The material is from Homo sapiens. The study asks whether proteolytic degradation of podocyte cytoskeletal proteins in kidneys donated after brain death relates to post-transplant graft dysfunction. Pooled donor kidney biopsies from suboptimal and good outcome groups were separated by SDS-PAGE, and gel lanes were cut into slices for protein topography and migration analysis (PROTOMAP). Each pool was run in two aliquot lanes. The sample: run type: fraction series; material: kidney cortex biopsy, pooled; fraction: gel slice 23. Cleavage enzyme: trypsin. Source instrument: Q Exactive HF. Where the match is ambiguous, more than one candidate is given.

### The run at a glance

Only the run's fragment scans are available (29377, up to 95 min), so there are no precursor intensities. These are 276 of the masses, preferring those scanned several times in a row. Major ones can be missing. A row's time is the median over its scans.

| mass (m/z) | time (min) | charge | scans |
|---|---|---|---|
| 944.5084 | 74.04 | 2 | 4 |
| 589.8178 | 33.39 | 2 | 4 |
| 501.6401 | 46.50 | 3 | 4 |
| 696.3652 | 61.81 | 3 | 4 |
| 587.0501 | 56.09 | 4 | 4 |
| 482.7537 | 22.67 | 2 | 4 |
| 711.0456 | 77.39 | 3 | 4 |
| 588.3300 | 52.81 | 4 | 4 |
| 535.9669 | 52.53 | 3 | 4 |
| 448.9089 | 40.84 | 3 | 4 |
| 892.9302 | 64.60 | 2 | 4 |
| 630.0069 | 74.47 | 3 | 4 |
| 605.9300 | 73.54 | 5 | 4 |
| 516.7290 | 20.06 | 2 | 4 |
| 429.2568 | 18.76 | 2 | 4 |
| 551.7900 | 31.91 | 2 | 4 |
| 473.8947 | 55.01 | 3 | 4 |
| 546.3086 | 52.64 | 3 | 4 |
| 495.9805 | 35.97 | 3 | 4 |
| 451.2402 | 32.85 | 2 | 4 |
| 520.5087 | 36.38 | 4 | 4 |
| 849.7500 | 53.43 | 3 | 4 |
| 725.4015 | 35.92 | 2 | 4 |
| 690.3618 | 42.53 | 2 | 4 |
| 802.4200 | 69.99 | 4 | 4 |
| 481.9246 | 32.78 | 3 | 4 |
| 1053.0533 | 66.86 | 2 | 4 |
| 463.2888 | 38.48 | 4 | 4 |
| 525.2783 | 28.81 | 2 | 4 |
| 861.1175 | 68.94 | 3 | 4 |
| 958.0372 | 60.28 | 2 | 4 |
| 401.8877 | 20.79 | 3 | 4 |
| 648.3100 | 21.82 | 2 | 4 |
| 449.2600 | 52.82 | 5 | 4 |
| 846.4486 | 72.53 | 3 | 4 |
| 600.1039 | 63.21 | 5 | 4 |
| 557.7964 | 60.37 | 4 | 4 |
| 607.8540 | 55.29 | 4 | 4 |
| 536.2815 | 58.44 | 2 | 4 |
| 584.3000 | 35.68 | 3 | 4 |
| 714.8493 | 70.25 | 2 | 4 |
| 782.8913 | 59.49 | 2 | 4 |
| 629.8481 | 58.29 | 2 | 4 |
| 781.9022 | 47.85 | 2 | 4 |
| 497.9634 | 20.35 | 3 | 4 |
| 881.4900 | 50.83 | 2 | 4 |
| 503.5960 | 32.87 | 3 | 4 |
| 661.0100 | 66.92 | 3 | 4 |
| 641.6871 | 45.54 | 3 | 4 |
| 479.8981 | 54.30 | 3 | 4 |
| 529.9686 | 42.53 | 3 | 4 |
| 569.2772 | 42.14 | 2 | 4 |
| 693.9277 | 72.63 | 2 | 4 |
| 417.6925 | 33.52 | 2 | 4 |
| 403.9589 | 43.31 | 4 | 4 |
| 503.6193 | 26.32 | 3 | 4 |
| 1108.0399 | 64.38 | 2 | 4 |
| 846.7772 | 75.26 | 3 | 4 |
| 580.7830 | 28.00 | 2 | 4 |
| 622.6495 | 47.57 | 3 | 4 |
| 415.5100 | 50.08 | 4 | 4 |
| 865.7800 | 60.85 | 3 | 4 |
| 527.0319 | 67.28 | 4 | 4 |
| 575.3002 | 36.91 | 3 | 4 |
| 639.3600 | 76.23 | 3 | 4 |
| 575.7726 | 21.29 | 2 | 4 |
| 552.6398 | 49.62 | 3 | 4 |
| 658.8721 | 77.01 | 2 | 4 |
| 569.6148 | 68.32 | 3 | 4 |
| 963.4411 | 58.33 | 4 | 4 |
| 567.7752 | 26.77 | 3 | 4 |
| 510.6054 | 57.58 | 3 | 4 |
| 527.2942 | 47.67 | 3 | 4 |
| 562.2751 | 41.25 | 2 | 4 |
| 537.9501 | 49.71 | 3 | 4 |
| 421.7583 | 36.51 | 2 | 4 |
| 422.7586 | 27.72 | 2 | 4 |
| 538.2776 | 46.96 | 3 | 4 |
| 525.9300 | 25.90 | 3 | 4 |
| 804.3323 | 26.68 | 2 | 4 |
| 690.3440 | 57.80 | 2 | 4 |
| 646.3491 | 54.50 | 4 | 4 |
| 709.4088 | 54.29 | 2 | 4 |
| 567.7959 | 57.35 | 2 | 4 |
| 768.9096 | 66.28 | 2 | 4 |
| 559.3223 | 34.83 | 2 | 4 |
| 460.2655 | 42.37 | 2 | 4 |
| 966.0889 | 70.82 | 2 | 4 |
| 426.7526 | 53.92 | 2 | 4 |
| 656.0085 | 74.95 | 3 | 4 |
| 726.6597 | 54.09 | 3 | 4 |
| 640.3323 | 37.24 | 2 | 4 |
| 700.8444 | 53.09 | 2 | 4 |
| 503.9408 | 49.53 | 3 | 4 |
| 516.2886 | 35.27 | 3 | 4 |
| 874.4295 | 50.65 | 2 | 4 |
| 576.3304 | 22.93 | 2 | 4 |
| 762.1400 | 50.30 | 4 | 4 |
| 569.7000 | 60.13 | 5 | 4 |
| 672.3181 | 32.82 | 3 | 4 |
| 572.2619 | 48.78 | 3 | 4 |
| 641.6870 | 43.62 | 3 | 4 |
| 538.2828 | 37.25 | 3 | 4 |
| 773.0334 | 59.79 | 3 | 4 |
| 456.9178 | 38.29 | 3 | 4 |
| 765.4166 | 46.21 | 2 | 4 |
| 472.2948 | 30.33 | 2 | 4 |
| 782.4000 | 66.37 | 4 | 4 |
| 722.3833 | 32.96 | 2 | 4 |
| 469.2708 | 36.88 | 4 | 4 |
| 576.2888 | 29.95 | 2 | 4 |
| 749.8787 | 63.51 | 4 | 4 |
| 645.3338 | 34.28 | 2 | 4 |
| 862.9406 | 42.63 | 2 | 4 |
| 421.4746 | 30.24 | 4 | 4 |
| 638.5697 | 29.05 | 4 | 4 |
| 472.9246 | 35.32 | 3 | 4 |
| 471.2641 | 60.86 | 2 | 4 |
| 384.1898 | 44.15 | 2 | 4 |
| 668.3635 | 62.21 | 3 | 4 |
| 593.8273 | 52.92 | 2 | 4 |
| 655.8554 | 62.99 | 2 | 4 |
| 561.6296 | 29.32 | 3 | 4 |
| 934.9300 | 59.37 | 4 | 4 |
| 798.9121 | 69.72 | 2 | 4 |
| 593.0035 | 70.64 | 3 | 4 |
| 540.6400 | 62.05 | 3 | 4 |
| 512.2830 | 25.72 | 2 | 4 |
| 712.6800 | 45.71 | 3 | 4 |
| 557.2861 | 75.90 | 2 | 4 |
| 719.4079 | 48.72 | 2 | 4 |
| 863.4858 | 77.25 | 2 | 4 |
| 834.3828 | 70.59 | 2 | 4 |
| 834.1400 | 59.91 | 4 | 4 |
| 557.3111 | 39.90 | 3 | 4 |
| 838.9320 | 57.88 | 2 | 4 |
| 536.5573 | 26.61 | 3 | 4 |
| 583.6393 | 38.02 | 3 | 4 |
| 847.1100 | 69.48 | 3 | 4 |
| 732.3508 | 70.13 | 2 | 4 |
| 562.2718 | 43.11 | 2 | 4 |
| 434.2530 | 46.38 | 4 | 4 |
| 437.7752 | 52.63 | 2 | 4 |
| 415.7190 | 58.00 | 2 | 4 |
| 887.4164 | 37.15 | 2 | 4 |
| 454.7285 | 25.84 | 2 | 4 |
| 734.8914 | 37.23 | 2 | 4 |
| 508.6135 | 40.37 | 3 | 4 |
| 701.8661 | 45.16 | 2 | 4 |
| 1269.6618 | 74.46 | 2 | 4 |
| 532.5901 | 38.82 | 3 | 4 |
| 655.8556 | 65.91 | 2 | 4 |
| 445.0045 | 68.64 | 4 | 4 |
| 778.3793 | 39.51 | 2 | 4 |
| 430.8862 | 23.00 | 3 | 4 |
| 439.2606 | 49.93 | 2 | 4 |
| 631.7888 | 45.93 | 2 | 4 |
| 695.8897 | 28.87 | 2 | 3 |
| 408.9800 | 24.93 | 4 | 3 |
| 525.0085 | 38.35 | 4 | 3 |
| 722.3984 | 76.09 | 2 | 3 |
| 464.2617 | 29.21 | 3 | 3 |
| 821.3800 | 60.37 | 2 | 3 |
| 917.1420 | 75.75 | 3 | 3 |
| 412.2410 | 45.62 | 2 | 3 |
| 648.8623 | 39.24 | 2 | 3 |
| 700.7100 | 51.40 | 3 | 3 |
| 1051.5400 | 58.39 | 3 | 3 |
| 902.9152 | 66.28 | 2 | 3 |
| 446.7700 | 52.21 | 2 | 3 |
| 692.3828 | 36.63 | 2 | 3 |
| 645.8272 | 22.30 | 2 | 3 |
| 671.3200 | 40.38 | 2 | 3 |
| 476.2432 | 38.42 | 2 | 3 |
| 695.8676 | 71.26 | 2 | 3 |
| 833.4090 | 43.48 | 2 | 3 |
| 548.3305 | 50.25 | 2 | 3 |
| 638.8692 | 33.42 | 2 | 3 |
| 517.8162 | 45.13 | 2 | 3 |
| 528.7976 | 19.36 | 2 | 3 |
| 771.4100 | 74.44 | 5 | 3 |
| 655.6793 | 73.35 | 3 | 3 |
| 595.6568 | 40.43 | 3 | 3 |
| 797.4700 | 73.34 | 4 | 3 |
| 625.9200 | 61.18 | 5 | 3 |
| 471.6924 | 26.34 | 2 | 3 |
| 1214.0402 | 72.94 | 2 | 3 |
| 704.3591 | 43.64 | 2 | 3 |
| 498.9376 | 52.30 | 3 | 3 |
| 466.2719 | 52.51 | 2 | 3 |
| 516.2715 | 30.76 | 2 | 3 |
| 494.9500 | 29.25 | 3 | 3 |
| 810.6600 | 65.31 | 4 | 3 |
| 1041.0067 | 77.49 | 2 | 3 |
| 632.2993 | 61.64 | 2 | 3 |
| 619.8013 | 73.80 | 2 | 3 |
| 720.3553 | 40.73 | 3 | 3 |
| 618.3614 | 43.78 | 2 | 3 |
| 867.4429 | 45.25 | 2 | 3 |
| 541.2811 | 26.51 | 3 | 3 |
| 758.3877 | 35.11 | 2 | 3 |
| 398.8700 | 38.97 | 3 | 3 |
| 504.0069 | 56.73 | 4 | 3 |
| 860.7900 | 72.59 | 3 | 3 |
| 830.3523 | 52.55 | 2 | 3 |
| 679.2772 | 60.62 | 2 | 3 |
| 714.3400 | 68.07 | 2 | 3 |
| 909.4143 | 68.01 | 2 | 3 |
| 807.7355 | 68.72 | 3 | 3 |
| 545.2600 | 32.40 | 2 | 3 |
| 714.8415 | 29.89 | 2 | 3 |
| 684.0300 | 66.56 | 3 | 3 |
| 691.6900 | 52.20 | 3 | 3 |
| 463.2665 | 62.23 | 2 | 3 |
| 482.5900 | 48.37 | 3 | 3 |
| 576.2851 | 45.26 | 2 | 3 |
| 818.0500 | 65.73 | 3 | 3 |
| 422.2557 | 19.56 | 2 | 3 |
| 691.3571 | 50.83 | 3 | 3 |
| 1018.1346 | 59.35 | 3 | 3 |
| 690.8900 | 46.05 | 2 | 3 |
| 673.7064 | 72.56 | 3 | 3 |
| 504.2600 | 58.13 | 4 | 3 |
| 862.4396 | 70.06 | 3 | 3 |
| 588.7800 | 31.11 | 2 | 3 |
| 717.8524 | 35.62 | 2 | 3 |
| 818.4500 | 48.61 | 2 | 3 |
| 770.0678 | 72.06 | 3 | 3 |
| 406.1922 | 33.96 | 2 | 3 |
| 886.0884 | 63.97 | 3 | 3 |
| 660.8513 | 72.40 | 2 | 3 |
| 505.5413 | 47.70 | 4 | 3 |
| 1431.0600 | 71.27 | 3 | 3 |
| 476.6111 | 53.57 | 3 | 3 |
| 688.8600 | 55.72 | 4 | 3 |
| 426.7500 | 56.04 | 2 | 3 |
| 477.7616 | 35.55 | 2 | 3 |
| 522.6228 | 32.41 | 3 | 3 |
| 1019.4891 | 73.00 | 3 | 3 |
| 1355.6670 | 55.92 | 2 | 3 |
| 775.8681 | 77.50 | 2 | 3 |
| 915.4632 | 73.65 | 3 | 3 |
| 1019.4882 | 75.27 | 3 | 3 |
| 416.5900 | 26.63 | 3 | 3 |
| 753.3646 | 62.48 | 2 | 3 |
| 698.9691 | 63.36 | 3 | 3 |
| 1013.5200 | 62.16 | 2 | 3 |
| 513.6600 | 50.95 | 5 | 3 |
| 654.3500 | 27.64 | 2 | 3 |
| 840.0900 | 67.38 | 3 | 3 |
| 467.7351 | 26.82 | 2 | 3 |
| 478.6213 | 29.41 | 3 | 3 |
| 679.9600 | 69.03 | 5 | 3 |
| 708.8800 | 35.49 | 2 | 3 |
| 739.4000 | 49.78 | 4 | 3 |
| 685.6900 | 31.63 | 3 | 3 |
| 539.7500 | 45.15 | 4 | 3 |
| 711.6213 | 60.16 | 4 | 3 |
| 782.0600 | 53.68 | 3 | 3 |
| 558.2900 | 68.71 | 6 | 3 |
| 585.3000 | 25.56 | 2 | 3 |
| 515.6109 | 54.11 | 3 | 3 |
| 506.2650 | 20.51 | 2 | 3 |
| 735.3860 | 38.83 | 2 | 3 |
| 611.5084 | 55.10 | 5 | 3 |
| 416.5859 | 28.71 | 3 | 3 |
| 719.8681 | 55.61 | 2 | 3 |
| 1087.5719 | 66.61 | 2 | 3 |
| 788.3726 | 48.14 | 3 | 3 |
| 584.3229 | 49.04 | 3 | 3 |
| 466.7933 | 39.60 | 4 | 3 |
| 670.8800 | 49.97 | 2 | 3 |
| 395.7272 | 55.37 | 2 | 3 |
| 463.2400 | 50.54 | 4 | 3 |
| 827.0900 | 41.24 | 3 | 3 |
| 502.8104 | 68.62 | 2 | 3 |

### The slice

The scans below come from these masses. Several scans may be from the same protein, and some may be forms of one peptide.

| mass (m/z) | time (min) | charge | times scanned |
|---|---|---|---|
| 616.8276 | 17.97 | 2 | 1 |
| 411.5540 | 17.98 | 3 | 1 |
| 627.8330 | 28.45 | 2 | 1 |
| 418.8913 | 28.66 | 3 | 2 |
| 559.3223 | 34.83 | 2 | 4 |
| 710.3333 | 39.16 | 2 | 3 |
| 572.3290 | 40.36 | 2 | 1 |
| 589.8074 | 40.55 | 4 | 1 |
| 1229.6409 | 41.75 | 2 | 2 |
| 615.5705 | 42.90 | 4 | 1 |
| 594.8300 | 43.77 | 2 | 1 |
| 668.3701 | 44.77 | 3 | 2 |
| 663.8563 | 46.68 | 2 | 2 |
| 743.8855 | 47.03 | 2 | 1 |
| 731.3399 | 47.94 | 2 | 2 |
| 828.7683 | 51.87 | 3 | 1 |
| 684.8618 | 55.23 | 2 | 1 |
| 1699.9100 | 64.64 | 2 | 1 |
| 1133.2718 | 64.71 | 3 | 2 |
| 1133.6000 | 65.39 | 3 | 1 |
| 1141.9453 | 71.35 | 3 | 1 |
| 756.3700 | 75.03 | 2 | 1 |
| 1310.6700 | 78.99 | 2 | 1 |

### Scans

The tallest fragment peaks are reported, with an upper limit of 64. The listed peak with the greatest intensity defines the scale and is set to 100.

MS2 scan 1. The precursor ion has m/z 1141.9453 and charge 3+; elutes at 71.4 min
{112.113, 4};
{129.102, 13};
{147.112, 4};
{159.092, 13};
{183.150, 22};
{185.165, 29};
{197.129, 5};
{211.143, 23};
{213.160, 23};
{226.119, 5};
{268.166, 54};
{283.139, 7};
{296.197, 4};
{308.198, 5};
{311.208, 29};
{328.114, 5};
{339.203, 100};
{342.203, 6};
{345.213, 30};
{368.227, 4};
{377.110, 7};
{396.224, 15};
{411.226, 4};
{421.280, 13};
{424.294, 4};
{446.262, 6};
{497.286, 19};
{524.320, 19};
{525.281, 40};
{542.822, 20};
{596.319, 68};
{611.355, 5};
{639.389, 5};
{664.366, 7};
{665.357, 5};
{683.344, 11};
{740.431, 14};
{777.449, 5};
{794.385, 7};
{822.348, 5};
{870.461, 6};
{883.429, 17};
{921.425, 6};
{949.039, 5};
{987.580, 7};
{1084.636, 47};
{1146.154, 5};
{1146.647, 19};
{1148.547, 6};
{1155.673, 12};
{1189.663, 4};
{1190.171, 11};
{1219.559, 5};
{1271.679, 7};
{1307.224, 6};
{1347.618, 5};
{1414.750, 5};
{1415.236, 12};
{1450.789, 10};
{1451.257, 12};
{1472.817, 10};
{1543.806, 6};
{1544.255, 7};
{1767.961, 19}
Top candidate: [+26.0157]-LAGAWASEAYSPQGLKPVVSTEAPPIIFATPTK
ID confidence: probable
Fragment annotation:
- 112.113: a_1
- 129.102: y_1-H2O
- 147.112: y_1
- 159.092: imm. W
- 183.150: a_2
- 197.129: internal-PV
- 211.143: b_2
- 226.119: internal-PQ
- 268.166: b_3
- 283.139: internal-PQG
- 296.197: internal-PVV
- 308.198: internal-PPI
- 311.208: a_4
- 339.203: b_4
- 345.213: y_3
- 396.224: internal-PQGL
- 421.280: internal-PPII
- 424.294: internal-KPVV
- 446.262: y_4
- 497.286: a_5
- 524.320: internal-PQGLK
- 525.281: b_5
- 542.822: y_10++
- 596.319: b_6
- 639.389: internal-PPIIFA
- 664.366: y_6
- 683.344: b_7
- 777.449: y_7
- 794.385: b_8-H2O
- 883.429: b_9
- 987.580: y_9
- 1084.636: y_10
- 1146.154: y_22++
- 1155.673: y_11
- 1189.663: y_23++
- 1414.750: y_27++
- 1472.817: y_14
- 1767.961: y_17

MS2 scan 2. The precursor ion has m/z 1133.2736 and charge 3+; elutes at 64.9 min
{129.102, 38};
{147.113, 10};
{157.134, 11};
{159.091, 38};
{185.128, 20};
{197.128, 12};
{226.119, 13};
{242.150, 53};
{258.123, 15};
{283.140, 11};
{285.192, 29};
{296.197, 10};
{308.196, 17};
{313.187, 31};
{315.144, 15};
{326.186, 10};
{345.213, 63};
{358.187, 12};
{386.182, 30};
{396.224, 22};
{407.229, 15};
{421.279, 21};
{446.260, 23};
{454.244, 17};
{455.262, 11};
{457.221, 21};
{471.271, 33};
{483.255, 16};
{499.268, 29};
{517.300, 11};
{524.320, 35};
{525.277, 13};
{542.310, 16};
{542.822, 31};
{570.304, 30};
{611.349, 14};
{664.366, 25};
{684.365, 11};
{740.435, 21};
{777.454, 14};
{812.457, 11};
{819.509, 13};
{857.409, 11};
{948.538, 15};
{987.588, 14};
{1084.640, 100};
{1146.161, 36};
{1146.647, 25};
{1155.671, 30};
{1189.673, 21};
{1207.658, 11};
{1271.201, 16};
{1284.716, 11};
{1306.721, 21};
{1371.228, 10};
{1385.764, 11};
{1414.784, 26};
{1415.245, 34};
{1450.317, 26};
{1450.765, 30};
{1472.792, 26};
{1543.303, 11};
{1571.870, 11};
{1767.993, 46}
Against scan 1, this peptide measures about 26.02 Da lighter. Shared peaks include scan 1's y_9, y_10, y_10++, y_11, y_14, y_17, y_22++ and y_23++. Shifted by that mass: that scan's b_2 to 185.128, b_3 to 242.150, b_4 to 313.187, b_5 to 499.268, b_6 to 570.304.
Top candidate: LAGAWASEAYSPQGLKPVVSTEAPPIIFATPTK
ID confidence: secure
Fragment annotation:
- 129.102: y_1-H2O
- 147.113: y_1
- 157.134: a_2
- 159.091: imm. W
- 185.128: b_2
- 197.128: internal-PV
- 226.119: internal-PQ
- 242.150: b_3
- 258.123: internal-AW
- 283.140: internal-PQG
- 285.192: a_4
- 296.197: internal-PVV
- 308.196: internal-PPI
- 313.187: b_4
- 315.144: internal-GAW
- 345.213: y_3
- 386.182: internal-AGAW
- 396.224: internal-PQGL
- 421.279: internal-PPII
- 446.260: y_4
- 471.271: a_5
- 499.268: b_5
- 517.300: y_5
- 524.320: internal-PQGLK
- 542.310: a_6
- 542.822: y_10++
- 570.304: b_6
- 664.366: y_6
- 777.454: y_7
- 857.409: b_9
- 948.538: y_18++
- 987.588: y_9
- 1084.640: y_10
- 1146.161: y_22++
- 1155.671: y_11
- 1189.673: y_23++
- 1271.201: y_24++
- 1284.716: y_12
- 1306.721: y_25++
- 1371.228: y_26++
- 1385.764: y_13
- 1472.792: y_14
- 1543.303: y_29++
- 1571.870: y_15
- 1767.993: y_17

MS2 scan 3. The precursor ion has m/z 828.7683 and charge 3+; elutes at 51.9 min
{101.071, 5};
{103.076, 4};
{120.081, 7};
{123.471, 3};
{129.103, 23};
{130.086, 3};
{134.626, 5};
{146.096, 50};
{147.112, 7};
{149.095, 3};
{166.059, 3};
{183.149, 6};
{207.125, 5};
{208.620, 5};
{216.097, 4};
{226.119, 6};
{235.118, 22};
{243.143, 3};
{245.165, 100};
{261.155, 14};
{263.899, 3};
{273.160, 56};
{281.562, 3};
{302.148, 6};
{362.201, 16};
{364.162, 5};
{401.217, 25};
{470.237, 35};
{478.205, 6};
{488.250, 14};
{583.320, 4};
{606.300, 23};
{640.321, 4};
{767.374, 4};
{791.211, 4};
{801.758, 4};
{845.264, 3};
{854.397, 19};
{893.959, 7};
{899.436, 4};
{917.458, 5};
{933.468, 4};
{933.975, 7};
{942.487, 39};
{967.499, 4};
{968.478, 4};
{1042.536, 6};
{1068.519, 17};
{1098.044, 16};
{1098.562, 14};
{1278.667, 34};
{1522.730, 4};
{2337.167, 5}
Top candidate: [+26.0157]-VFQSLPHENKPLTLSNYQTNK
ID confidence: probable
Fragment annotation:
- 101.071: imm. Q
- 120.081: imm. F
- 129.103: y_1-H2O
- 130.086: y_1-NH3
- 147.112: y_1
- 207.125: internal-PH-CO
- 216.097: internal-QS
- 235.118: internal-PH
- 243.143: y_2-H2O
- 245.165: a_2
- 261.155: y_2
- 273.160: b_2
- 362.201: y_3
- 364.162: internal-PHE
- 401.217: b_3
- 470.237: b_4-H2O
- 478.205: internal-PHEN
- 488.250: b_4
- 583.320: b_5-H2O
- 606.300: internal-PHENK
- 767.374: y_6
- 854.397: y_7
- 893.959: y_15++
- 933.468: y_16-H2O++
- 933.975: y_16-NH3++
- 942.487: y_16++
- 967.499: y_8
- 1042.536: y_18++
- 1068.519: y_9
- 1098.044: y_19-NH3++
- 1278.667: y_11

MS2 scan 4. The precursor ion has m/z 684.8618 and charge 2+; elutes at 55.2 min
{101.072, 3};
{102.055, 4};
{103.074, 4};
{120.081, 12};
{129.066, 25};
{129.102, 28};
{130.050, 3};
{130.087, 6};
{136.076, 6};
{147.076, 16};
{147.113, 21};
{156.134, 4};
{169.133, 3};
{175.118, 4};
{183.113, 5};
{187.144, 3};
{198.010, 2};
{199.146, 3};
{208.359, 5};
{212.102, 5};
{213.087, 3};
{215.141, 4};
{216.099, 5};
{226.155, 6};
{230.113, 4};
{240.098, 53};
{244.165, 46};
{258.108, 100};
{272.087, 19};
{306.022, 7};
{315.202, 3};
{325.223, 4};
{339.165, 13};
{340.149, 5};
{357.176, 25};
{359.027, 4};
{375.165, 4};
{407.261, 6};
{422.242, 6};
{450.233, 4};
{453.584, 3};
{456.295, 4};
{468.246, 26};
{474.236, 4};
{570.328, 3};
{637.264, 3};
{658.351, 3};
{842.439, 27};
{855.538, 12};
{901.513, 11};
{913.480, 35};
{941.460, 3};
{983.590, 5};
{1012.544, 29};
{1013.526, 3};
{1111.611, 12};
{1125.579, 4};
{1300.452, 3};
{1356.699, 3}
Top candidate: [+42.0106]-SQVVAGTNYFIK
ID confidence: probable
Fragment annotation:
- 101.072: imm. Q
- 102.055: a_1
- 120.081: imm. F
- 129.066: internal-AG
- 129.102: y_1-H2O
- 130.050: b_1
- 130.087: y_1-NH3
- 136.076: imm. Y
- 147.113: y_1
- 199.146: internal-VV
- 216.099: internal-TN
- 230.113: a_2
- 240.098: b_2-H2O
- 258.108: b_2
- 339.165: b_3-H2O
- 340.149: b_3-NH3
- 357.176: b_3
- 407.261: y_3
- 570.328: y_4
- 842.439: y_7
- 913.480: y_8
- 1012.544: y_9
- 1111.611: y_10

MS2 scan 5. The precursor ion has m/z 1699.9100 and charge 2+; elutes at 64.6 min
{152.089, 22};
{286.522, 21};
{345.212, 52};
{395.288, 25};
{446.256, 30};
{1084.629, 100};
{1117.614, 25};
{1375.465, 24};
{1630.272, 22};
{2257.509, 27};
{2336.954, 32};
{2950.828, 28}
Top candidate: LAGAWASEAYSPQGLKPVVSTEAPPIIFATPTK with an M+1 precursor
ID confidence: uncertain
Fragment annotation:
- 345.212: y_3
- 446.256: y_4
- 1084.629: y_10

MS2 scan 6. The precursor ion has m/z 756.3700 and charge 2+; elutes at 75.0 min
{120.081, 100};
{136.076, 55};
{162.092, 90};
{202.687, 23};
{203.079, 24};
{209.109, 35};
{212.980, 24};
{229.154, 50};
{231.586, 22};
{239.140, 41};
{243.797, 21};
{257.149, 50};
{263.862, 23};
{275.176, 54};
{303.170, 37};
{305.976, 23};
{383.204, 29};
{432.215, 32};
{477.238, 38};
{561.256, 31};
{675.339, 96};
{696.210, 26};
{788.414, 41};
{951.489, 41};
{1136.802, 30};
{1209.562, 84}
Top candidate: [+42.0106]-FLEEYLSSTPQR
ID confidence: probable
Fragment annotation:
- 120.081: imm. F
- 136.076: imm. Y
- 162.092: a_1
- 275.176: a_2
- 303.170: b_2
- 383.204: y_3-NH3
- 432.215: b_3
- 561.256: b_4
- 675.339: y_6
- 788.414: y_7
- 951.489: y_8
- 1209.562: b_10

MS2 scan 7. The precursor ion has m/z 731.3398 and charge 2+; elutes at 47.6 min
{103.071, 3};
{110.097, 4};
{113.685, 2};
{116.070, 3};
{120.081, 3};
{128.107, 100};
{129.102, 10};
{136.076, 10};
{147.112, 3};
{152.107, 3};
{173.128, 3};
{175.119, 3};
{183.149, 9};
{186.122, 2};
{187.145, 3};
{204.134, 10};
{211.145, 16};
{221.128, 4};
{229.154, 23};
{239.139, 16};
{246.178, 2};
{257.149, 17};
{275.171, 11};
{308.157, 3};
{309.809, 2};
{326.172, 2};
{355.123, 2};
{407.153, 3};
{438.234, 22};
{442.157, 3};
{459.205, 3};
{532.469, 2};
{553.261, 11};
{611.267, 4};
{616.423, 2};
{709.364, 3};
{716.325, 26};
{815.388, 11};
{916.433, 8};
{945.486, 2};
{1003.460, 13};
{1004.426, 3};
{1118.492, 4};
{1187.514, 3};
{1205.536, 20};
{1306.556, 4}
Top candidate: [+42.0106]-LTSDSTVYDYAGK
ID confidence: favoured
Fragment annotation:
- 128.107: a_1
- 129.102: y_1-H2O
- 136.076: imm. Y
- 147.112: y_1
- 186.122: y_2-H2O
- 204.134: y_2
- 229.154: a_2
- 239.139: b_2-H2O
- 257.149: b_2
- 275.171: y_3
- 326.172: b_3-H2O
- 407.153: internal-DYAG
- 438.234: y_4
- 442.157: internal-YDY
- 459.205: b_4
- 553.261: y_5
- 716.325: y_6
- 815.388: y_7
- 916.433: y_8
- 1003.460: y_9
- 1118.492: y_10
- 1187.514: b_10
- 1205.536: y_11
- 1306.556: y_12

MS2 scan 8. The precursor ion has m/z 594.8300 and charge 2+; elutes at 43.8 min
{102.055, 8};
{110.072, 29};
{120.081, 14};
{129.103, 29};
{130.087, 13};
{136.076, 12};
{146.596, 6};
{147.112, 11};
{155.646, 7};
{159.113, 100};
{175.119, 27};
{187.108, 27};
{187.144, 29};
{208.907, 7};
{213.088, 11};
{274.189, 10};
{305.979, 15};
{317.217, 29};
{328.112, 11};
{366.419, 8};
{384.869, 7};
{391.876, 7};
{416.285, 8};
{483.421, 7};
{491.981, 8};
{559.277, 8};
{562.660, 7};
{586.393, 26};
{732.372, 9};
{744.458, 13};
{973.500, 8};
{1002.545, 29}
Top candidate: SVEESAGLVGLK
ID confidence: secure
Fragment annotation:
- 102.055: imm. E
- 129.103: y_1-H2O
- 130.087: y_1-NH3
- 147.112: y_1
- 159.113: a_2
- 187.108: b_2
- 317.217: y_3
- 416.285: y_4
- 586.393: y_6
- 744.458: y_8
- 1002.545: y_10

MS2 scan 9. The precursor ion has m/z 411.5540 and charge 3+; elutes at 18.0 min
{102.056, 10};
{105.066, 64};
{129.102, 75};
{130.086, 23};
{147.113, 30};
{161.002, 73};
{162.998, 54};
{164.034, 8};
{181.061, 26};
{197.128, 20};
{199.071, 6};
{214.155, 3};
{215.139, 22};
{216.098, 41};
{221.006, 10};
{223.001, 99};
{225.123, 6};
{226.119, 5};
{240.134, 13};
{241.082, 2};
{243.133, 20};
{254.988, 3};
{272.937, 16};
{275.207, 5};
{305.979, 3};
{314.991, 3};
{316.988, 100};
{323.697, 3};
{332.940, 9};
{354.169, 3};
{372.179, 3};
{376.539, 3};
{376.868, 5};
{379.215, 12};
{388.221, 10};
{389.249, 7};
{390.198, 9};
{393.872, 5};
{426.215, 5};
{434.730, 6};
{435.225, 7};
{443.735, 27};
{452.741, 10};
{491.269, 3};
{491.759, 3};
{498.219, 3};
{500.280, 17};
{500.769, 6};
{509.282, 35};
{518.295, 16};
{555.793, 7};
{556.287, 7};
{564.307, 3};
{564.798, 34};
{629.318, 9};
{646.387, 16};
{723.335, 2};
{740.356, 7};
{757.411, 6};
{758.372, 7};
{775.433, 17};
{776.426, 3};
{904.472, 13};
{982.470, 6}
Top candidate: SQLEEKENKK
ID confidence: secure
Fragment annotation:
- 102.056: imm. E
- 129.102: y_1-H2O
- 130.086: y_1-NH3
- 147.113: y_1
- 199.071: b_2-NH3
- 216.098: b_2
- 275.207: y_2
- 323.697: y_5++
- 354.169: internal-LEE-H2O
- 372.179: internal-LEE
- 379.215: y_6-H2O++
- 388.221: y_6++
- 389.249: y_3
- 443.735: y_7-H2O++
- 452.741: y_7++
- 500.280: y_4-H2O
- 500.769: y_8-NH3++
- 509.282: y_8++
- 518.295: y_4
- 564.307: y_9-H2O++
- 564.798: y_9-NH3++
- 646.387: y_5
- 775.433: y_6
- 904.472: y_7

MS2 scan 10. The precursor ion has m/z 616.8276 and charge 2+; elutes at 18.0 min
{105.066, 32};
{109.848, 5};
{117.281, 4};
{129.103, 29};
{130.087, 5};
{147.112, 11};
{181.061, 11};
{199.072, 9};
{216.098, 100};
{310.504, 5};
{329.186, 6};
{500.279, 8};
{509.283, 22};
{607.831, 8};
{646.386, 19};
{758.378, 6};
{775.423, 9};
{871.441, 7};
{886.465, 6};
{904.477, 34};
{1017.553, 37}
The same neutral mass as scan 9, at another charge and at about the same time. Shared peaks include scan 9's b_2, y_1, y_5, y_6, y_7 and y_8++.
Top candidate: SQLEEKENKK
ID confidence: secure
Fragment annotation:
- 129.103: y_1-H2O
- 130.087: y_1-NH3
- 147.112: y_1
- 199.072: b_2-NH3
- 216.098: b_2
- 329.186: b_3
- 500.279: y_4-H2O
- 509.283: y_8++
- 607.831: prec-H2O++
- 646.386: y_5
- 775.423: y_6
- 886.465: y_7-H2O
- 904.477: y_7
- 1017.553: y_8

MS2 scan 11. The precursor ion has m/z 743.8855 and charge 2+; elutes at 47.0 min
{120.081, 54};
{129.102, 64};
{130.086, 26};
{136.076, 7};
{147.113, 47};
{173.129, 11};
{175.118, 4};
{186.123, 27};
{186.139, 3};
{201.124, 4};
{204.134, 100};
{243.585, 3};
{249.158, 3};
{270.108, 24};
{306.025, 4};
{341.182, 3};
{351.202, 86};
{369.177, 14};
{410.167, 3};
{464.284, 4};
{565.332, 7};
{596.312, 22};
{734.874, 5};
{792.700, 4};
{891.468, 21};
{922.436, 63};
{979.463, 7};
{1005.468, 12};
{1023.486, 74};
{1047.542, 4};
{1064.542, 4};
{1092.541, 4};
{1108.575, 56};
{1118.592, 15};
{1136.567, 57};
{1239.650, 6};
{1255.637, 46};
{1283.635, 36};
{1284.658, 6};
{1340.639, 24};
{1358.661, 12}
Top candidate: ADELNNKHTIFGK
ID confidence: probable
Fragment annotation:
- 120.081: imm. F
- 129.102: y_1-H2O
- 130.086: y_1-NH3
- 147.113: y_1
- 186.123: y_2-H2O
- 204.134: y_2
- 351.202: y_3
- 464.284: y_4
- 565.332: y_5
- 734.874: prec-H2O++
- 922.436: b_8
- 1005.468: b_9-H2O
- 1023.486: b_9
- 1108.575: a_10
- 1136.567: b_10
- 1255.637: a_11
- 1283.635: b_11

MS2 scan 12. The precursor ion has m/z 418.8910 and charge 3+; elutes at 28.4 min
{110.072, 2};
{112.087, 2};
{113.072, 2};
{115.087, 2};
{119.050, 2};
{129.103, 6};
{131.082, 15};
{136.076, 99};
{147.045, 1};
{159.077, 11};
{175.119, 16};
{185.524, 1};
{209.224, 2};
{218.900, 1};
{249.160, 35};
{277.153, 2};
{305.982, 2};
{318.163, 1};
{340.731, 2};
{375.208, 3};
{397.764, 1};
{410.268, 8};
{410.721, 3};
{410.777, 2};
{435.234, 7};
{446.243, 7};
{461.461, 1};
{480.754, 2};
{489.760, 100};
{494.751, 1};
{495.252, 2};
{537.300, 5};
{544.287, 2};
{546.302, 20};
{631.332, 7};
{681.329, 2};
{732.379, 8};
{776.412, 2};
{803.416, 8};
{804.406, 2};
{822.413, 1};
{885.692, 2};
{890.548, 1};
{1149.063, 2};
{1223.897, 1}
Top candidate: YLSAATGRPYR
ID confidence: secure
Fragment annotation:
- 112.087: imm. R-NH3
- 131.082: internal-SA-CO
- 136.076: imm. Y
- 159.077: internal-SA
- 175.119: y_1
- 249.160: a_2
- 277.153: b_2
- 375.208: y_6++
- 410.721: b_8++
- 435.234: y_3
- 446.243: y_8++
- 480.754: y_9-H2O++
- 489.760: y_9++
- 537.300: y_10-H2O++
- 546.302: y_10++
- 631.332: y_5-NH3
- 732.379: y_6-NH3
- 803.416: b_8-NH3

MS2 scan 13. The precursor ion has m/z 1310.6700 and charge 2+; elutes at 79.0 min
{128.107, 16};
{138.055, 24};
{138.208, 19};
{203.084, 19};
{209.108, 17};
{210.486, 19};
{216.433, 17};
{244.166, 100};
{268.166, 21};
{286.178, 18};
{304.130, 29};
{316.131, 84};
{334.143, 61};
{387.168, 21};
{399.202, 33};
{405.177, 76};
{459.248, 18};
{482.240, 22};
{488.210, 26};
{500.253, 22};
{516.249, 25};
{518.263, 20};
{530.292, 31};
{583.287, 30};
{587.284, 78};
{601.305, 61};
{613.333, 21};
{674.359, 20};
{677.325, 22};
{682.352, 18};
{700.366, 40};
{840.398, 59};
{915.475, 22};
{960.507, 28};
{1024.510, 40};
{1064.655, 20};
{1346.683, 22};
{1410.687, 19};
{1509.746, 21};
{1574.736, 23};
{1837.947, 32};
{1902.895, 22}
Top candidate: TTMALTVGGTIYC[+57.0215]LIALYM[+15.9949]ASQPK with an M+1 precursor
ID confidence: probable
Fragment annotation:
- 203.084: internal-MA
- 244.166: y_2
- 268.166: internal-ALT-H2O
- 286.178: internal-ALT
- 304.130: internal-TMA
- 316.131: b_3-H2O
- 334.143: b_3
- 387.168: b_4-H2O
- 405.177: b_4
- 459.248: y_4
- 500.253: b_5-H2O
- 518.263: b_5
- 530.292: y_5
- 601.305: b_6-H2O
- 613.333: y_6-CH4SO
- 677.325: y_6
- 700.366: b_7-H2O
- 840.398: y_7
- 960.507: y_9-CH4SO
- 1024.510: y_9
- 1410.687: y_12
- 1837.947: y_17-CH4SO

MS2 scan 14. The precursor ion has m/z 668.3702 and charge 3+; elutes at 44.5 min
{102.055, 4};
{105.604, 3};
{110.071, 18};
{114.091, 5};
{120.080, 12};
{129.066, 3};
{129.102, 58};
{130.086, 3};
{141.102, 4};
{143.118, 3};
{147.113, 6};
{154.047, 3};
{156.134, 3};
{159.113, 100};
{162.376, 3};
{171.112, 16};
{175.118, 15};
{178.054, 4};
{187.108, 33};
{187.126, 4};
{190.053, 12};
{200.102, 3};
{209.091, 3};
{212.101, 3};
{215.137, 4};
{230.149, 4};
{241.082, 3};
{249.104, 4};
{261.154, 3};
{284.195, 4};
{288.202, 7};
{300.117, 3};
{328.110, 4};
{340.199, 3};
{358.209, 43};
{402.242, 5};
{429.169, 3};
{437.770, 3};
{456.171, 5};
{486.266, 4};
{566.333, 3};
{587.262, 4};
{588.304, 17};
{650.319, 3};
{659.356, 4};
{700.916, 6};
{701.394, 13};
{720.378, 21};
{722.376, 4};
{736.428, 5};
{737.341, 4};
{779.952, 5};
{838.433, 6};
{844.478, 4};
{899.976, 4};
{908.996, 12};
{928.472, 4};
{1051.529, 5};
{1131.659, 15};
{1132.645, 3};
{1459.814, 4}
Against scan 8, this peptide measures about 814.44 Da heavier. Shared peaks include scan 8's b_2 and y_1. Moved by the same mass: scan 8's y_3 to 1131.659 (y_11 here).
Top candidate: SVEESAGLVGLKLPHQPGGK
ID confidence: secure
Fragment annotation:
- 102.055: imm. E
- 110.071: imm. H
- 129.066: internal-AG
- 129.102: y_1-H2O
- 130.086: y_1-NH3
- 143.118: internal-GL-CO
- 147.113: y_1
- 159.113: a_2
- 171.112: internal-GL
- 187.108: b_2
- 212.101: internal-PGG
- 261.154: y_3
- 340.199: y_4-H2O
- 358.209: y_4
- 486.266: y_5
- 566.333: y_11++
- 700.916: y_14++
- 720.378: y_7
- 736.428: y_15++
- 779.952: y_16++
- 844.478: y_17++
- 908.996: y_18++
- 1131.659: y_11

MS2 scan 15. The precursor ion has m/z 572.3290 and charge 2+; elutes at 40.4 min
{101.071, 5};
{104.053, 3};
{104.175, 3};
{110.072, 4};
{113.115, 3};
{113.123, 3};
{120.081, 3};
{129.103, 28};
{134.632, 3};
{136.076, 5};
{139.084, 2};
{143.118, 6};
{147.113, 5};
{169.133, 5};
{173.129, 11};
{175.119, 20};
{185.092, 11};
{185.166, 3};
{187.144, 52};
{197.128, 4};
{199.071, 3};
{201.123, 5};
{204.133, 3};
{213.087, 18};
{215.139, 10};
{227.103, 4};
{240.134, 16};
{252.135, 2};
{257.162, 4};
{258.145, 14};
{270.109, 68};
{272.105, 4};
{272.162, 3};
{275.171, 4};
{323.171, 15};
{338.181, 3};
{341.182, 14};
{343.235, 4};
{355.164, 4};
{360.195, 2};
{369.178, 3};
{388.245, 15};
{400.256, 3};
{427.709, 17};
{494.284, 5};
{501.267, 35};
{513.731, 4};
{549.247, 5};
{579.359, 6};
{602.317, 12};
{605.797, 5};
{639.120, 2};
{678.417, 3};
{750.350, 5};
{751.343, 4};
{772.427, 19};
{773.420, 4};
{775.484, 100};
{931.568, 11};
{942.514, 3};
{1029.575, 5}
Top candidate: [+26.0157]-ADGVPVYLKR
ID confidence: favoured
Competing matches: ISGLGLTPEQK with an M+1 precursor (outside chance)
The evidence is split between these peptides.
Fragment annotation (top candidate):
- 136.076: imm. Y
- 169.133: internal-VP-CO
- 175.119: y_1
- 185.092: a_2
- 197.128: internal-VP
- 213.087: b_2
- 270.109: b_3
- 341.182: a_4
- 360.195: internal-PVY
- 369.178: b_4
- 388.245: y_6++
- 579.359: y_4
- 775.484: y_6
- 931.568: y_8
- 1029.575: y_9-NH3

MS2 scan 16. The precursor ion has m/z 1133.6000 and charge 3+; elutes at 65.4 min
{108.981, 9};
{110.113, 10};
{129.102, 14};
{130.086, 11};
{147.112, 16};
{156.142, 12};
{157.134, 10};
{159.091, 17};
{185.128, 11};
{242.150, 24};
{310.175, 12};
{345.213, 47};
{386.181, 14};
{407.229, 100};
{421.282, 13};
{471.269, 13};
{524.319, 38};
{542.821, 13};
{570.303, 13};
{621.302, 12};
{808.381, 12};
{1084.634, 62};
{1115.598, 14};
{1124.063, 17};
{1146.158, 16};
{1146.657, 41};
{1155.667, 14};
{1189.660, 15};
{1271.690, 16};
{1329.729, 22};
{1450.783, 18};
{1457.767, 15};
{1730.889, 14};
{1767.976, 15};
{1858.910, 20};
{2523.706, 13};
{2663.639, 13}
Against scan 2, this peptide measures about 0.98 Da heavier. Recurring here: scan 2's b_3, b_6, y_1, y_3, y_10, y_10++, y_11 and y_17. Moved by the same mass, divided by the ion's charge: scan 2's y_22++ to 1146.657, y_24++ to 1271.690.
Top candidate: LAGAWASEAYSPQ[+0.9840]GLKPVVSTEAPPIIFATPTK
ID confidence: favoured
Competing matches: LAGAWASEAYSPQGLKPVVSTEAPPIIFATPTK with an M+1 precursor (outside chance)
Deamidation and a 13C precursor both add about 1 Da.
Fragment annotation (top candidate):
- 129.102: y_1-H2O
- 130.086: y_1-NH3
- 147.112: y_1
- 157.134: a_2
- 159.091: imm. W
- 185.128: b_2
- 242.150: b_3
- 345.213: y_3
- 386.181: internal-AGAW
- 421.282: internal-PPII
- 542.821: y_10++
- 570.303: b_6
- 1084.634: y_10
- 1146.657: y_22++
- 1155.667: y_11
- 1271.690: y_24++
- 1450.783: y_28++
- 1767.976: y_17

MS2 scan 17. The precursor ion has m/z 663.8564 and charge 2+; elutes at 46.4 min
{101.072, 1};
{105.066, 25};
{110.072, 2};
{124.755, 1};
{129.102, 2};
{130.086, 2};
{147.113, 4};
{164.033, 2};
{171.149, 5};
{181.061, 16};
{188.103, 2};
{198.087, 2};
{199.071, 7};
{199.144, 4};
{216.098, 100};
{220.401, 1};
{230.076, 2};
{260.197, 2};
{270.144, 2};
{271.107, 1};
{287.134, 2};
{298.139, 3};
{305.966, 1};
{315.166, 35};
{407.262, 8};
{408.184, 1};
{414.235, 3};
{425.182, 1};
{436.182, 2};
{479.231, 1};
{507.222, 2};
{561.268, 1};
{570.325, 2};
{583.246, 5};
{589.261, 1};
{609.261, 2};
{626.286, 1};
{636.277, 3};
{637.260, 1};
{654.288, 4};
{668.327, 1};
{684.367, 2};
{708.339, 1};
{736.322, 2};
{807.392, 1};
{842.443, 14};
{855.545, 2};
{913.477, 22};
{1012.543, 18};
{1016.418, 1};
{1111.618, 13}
Relative to scan 4, this peptide measures about 42.01 Da lighter. The peaks in common include scan 4's y_1, y_3, y_4, y_7, y_8, y_9 and y_10. Shifted by that mass: that scan's b_2 to 216.098, b_3 to 315.166.
Top candidate: SQVVAGTNYFIK
ID confidence: secure
Fragment annotation:
- 101.072: imm. Q
- 129.102: y_1-H2O
- 130.086: y_1-NH3
- 147.113: y_1
- 171.149: internal-VV-CO
- 188.103: a_2
- 198.087: b_2-H2O
- 199.071: b_2-NH3
- 199.144: internal-VV
- 216.098: b_2
- 260.197: y_2
- 298.139: b_3-NH3
- 315.166: b_3
- 407.262: y_3
- 414.235: b_4
- 425.182: internal-NYF
- 436.182: internal-GTNY
- 570.325: y_4
- 684.367: y_5
- 842.443: y_7
- 913.477: y_8
- 1012.543: y_9
- 1111.618: y_10

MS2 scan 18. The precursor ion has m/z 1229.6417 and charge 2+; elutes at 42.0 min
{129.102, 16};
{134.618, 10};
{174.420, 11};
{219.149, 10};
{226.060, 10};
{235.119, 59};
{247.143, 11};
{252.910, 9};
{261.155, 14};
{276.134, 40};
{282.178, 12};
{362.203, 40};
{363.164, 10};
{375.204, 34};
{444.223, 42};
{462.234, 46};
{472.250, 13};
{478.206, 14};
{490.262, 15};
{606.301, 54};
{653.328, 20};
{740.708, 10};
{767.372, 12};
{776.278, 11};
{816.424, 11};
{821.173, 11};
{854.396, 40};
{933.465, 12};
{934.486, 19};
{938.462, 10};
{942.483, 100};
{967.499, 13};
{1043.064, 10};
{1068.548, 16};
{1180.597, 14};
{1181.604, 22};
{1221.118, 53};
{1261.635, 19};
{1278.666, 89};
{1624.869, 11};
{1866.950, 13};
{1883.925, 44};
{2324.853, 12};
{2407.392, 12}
Compared with scan 3, this peptide measures about 26.01 Da lighter. Shared peaks include scan 3's y_2, y_3, y_6, y_7, y_8, y_11 and y_16++. Moved by the same mass: scan 3's b_2 to 247.143, b_3 to 375.204, b_4 to 462.234.
Top candidate: VFQSLPHENKPLTLSNYQTNK
ID confidence: secure
Fragment annotation:
- 129.102: y_1-H2O
- 219.149: a_2
- 235.119: internal-PH
- 247.143: b_2
- 261.155: y_2
- 276.134: internal-FQ
- 362.203: y_3
- 363.164: internal-FQS
- 375.204: b_3
- 444.223: b_4-H2O
- 462.234: b_4
- 472.250: y_4-H2O
- 478.206: internal-PHEN
- 490.262: y_4
- 606.301: internal-PHENK
- 653.328: y_5
- 767.372: y_6
- 816.424: y_14-H2O++
- 854.396: y_7
- 933.465: y_16-H2O++
- 938.462: b_8
- 942.483: y_16++
- 967.499: y_8
- 1068.548: y_9
- 1180.597: b_10
- 1181.604: y_10
- 1221.118: prec-NH3++
- 1261.635: y_11-NH3
- 1278.666: y_11
- 1866.950: y_16-NH3
- 1883.925: y_16

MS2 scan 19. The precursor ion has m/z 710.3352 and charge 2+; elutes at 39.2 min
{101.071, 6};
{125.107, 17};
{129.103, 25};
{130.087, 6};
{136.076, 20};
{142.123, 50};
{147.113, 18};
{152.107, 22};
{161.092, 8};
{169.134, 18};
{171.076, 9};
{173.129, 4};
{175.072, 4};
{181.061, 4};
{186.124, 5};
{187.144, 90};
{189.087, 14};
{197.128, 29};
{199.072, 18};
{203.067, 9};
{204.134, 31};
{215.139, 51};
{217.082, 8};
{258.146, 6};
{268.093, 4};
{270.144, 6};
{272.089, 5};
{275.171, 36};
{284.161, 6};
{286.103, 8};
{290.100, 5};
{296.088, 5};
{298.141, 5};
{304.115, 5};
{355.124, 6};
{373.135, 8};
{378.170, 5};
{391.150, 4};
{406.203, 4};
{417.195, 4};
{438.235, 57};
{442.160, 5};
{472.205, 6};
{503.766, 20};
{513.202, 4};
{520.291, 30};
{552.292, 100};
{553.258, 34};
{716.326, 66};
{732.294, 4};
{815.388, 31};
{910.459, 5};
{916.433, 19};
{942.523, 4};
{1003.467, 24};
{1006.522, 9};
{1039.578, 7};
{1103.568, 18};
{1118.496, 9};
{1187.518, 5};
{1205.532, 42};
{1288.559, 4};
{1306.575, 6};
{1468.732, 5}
Top candidate: LTSDSTVYDYAGK
ID confidence: secure
Fragment annotation:
- 129.103: y_1-H2O
- 130.087: y_1-NH3
- 136.076: imm. Y
- 147.113: y_1
- 161.092: internal-TS-CO
- 171.076: internal-TS-H2O
- 175.072: internal-SD-CO
- 186.124: y_2-H2O
- 187.144: a_2
- 189.087: internal-TS
- 197.128: b_2-H2O
- 203.067: internal-SD
- 204.134: y_2
- 215.139: b_2
- 258.146: y_3-NH3
- 272.089: internal-SDS-H2O
- 275.171: y_3
- 284.161: b_3-H2O
- 286.103: internal-TSD-H2O
- 290.100: internal-SDS
- 304.115: internal-TSD
- 417.195: b_4
- 438.235: y_4
- 442.160: internal-YDY
- 553.258: y_5
- 716.326: y_6
- 815.388: y_7
- 916.433: y_8
- 1003.467: y_9
- 1118.496: y_10
- 1187.518: y_11-H2O
- 1205.532: y_11
- 1288.559: y_12-H2O
- 1306.575: y_12

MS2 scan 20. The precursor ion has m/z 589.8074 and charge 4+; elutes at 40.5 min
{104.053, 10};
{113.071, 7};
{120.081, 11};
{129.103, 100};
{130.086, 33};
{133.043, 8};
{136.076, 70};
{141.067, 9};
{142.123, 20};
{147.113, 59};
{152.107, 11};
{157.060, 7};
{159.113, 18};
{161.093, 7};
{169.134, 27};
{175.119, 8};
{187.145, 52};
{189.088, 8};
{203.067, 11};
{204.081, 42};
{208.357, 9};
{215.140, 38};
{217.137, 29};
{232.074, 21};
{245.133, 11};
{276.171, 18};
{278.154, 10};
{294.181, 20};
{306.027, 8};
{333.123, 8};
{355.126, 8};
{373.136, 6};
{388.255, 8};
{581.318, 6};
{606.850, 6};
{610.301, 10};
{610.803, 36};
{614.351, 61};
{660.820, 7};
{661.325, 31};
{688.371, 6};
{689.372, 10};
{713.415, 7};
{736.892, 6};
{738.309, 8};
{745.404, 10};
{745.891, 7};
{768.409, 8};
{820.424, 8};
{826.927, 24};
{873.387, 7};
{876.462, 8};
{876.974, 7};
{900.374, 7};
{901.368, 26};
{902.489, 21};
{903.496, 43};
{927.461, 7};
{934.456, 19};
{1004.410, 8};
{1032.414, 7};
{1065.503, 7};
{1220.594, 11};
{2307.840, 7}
Top candidate: LTSDSTVYDYAGKNKVPELQK
ID confidence: probable
Fragment annotation:
- 129.103: y_1-H2O
- 130.086: y_1-NH3
- 136.076: imm. Y
- 147.113: y_1
- 187.145: a_2
- 215.140: b_2
- 388.255: y_3
- 614.351: y_5
- 713.415: y_6
- 736.892: y_13-NH3++
- 745.404: y_13++
- 826.927: y_14++
- 876.462: y_15++

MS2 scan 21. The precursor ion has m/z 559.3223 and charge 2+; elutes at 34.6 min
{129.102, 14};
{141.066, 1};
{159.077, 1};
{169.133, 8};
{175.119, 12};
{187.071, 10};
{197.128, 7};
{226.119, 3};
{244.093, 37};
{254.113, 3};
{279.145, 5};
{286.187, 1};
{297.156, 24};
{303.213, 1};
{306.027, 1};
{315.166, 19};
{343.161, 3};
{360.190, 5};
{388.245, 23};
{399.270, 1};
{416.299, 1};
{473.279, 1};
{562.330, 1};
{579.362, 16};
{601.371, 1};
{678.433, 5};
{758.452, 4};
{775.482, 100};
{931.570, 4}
Top candidate: ADGVPVYLKR
ID confidence: secure
Fragment annotation:
- 159.077: a_2
- 169.133: internal-VP-CO
- 175.119: y_1
- 187.071: b_2
- 197.128: internal-VP
- 244.093: b_3
- 286.187: y_2-NH3
- 303.213: y_2
- 315.166: a_4
- 343.161: b_4
- 360.190: internal-PVY
- 388.245: y_6++
- 399.270: y_3-NH3
- 416.299: y_3
- 562.330: y_4-NH3
- 579.362: y_4
- 601.371: internal-PVYLK
- 678.433: y_5
- 758.452: y_6-NH3
- 775.482: y_6
- 931.570: y_8

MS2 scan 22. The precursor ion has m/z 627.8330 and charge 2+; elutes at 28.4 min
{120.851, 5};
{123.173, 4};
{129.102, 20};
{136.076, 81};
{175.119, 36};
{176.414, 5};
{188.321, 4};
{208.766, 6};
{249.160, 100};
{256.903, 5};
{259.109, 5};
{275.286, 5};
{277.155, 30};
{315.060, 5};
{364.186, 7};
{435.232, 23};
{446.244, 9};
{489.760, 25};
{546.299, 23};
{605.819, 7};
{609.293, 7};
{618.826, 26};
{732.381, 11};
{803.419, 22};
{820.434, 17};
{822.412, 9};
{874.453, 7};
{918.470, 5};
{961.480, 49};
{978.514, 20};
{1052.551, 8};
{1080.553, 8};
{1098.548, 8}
The same neutral mass as scan 12, at another charge and at about the same time. The peaks in common include that scan's b_2, y_1, y_8++, y_9++ and y_10++.
Top candidate: YLSAATGRPYR
ID confidence: secure
Fragment annotation:
- 136.076: imm. Y
- 175.119: y_1
- 249.160: a_2
- 277.155: b_2
- 364.186: b_3
- 446.244: y_8++
- 489.760: y_9++
- 546.299: y_10++
- 618.826: prec-H2O++
- 732.381: y_6-NH3
- 820.434: b_8
- 874.453: y_8-NH3
- 961.480: y_9-NH3
- 978.514: y_9
- 1052.551: a_10
- 1080.553: b_10

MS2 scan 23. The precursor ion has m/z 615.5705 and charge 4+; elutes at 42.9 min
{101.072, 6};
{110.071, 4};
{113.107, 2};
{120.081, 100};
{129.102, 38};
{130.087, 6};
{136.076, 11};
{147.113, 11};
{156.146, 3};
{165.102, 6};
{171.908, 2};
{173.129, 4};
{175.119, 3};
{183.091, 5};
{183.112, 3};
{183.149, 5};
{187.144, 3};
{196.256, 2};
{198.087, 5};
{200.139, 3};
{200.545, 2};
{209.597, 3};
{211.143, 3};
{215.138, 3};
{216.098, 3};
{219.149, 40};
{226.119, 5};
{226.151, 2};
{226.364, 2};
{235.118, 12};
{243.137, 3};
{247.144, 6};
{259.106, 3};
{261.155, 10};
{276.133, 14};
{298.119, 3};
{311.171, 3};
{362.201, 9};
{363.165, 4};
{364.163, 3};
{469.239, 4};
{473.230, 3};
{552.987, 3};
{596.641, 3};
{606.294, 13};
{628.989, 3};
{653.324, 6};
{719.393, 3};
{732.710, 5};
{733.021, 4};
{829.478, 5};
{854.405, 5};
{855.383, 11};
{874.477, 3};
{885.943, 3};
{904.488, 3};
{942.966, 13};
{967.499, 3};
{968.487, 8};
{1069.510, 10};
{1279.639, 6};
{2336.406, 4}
Relative to scan 18, this peptide measures about 0.98 Da heavier. Shared peaks include that scan's b_2, y_2, y_3 and y_5. Moved by the same mass, divided by the ion's charge: that scan's y_7 to 855.383, y_8 to 968.487, y_9 to 1069.510, y_11 to 1279.639, y_16++ to 942.966.
Top candidate: VFQSLPHENKPLTLSN[+0.9840]YQTNK
ID confidence: probable
Fragment annotation:
- 101.072: imm. Q
- 110.071: imm. H
- 120.081: imm. F
- 129.102: y_1-H2O
- 130.087: y_1-NH3
- 136.076: imm. Y
- 147.113: y_1
- 183.149: internal-LP-CO
- 187.144: internal-LT-CO
- 198.087: internal-QS-H2O
- 211.143: internal-LP
- 215.138: internal-LT
- 216.098: internal-QS
- 219.149: a_2
- 235.118: internal-PH
- 247.144: b_2
- 261.155: y_2
- 276.133: internal-FQ
- 362.201: y_3
- 363.165: internal-FQS
- 364.163: internal-PHE
- 469.239: internal-ENKP
- 473.230: y_4-NH3
- 596.641: y_15+++
- 606.294: internal-PHENK
- 628.989: y_16+++
- 653.324: y_5
- 855.383: y_7
- 885.943: y_15-NH3++
- 942.966: y_16++
- 968.487: y_8
- 1069.510: y_9
- 1279.639: y_11

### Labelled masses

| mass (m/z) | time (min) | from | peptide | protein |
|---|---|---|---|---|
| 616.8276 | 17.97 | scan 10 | SQLEEKENKK | CSTB |
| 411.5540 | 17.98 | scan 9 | SQLEEKENKK | CSTB |
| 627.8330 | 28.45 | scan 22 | YLSAATGRPYR | FMC1 |
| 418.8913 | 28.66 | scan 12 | YLSAATGRPYR | FMC1 |
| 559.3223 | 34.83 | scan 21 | ADGVPVYLKR | COX7A2L |
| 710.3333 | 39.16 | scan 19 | LTSDSTVYDYAGK | COX7A2L |
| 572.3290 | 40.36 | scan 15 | [+26.0157]-ADGVPVYLKR (uncertain) | COX7A2L, if the peptide is right |
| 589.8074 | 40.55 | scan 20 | LTSDSTVYDYAGKNKVPELQK | COX7A2L |
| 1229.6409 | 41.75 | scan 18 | VFQSLPHENKPLTLSNYQTNK | CSTB |
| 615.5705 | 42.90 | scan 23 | VFQSLPHENKPLTLSN[+0.9840]YQTNK | CSTB |
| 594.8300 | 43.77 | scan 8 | SVEESAGLVGLK | FMC1 |
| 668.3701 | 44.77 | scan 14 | SVEESAGLVGLKLPHQPGGK | FMC1 |
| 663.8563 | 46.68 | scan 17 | SQVVAGTNYFIK | CSTB |
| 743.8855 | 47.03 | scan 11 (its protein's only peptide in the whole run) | ADELNNKHTIFGK | CWC27 (rests on one peptide) |
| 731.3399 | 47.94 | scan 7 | [+42.0106]-LTSDSTVYDYAGK (uncertain) | COX7A2L, if the peptide is right |
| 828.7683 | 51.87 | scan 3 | [+26.0157]-VFQSLPHENKPLTLSNYQTNK | CSTB |
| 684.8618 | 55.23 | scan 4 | [+42.0106]-SQVVAGTNYFIK | CSTB |
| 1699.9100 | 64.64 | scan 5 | LAGAWASEAYSPQGLKPVVSTEAPPIIFATPTK with an M+1 precursor (uncertain) | COX7A2L, if the peptide is right |
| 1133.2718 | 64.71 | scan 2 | LAGAWASEAYSPQGLKPVVSTEAPPIIFATPTK | COX7A2L |
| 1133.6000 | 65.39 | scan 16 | LAGAWASEAYSPQ[+0.9840]GLKPVVSTEAPPIIFATPTK (uncertain) | COX7A2L, if the peptide is right |
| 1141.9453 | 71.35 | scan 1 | [+26.0157]-LAGAWASEAYSPQGLKPVVSTEAPPIIFATPTK | COX7A2L |
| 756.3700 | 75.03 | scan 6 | [+42.0106]-FLEEYLSSTPQR | DAD1 |
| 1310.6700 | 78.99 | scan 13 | TTMALTVGGTIYC[+57.0215]LIALYM[+15.9949]ASQPK with an M+1 precursor | COX7A2L |

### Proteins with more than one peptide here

- Scans 1, 2, 13, 19, 20 and 21: 5 peptides of Cytochrome c oxidase subunit 7A2-like, mitochondrial (COX7A2L, O14548). These scans cover residues 12-65, 70-79 and 89-112 of its 114 residues. Scans 5, 7, 15 and 16 may belong here too.
- Scans 3, 4, 9, 10, 17, 18 and 23: 3 peptides of Cystatin-B (CSTB, P04080). These scans cover residues 25-34, 45-56 and 69-89 of its 98 residues.
- Scans 8, 12, 14 and 22: 3 peptides of Protein FMC1 homolog (FMC1, Q96HJ9). These scans cover residues 20-30 and 90-109 of its 113 residues.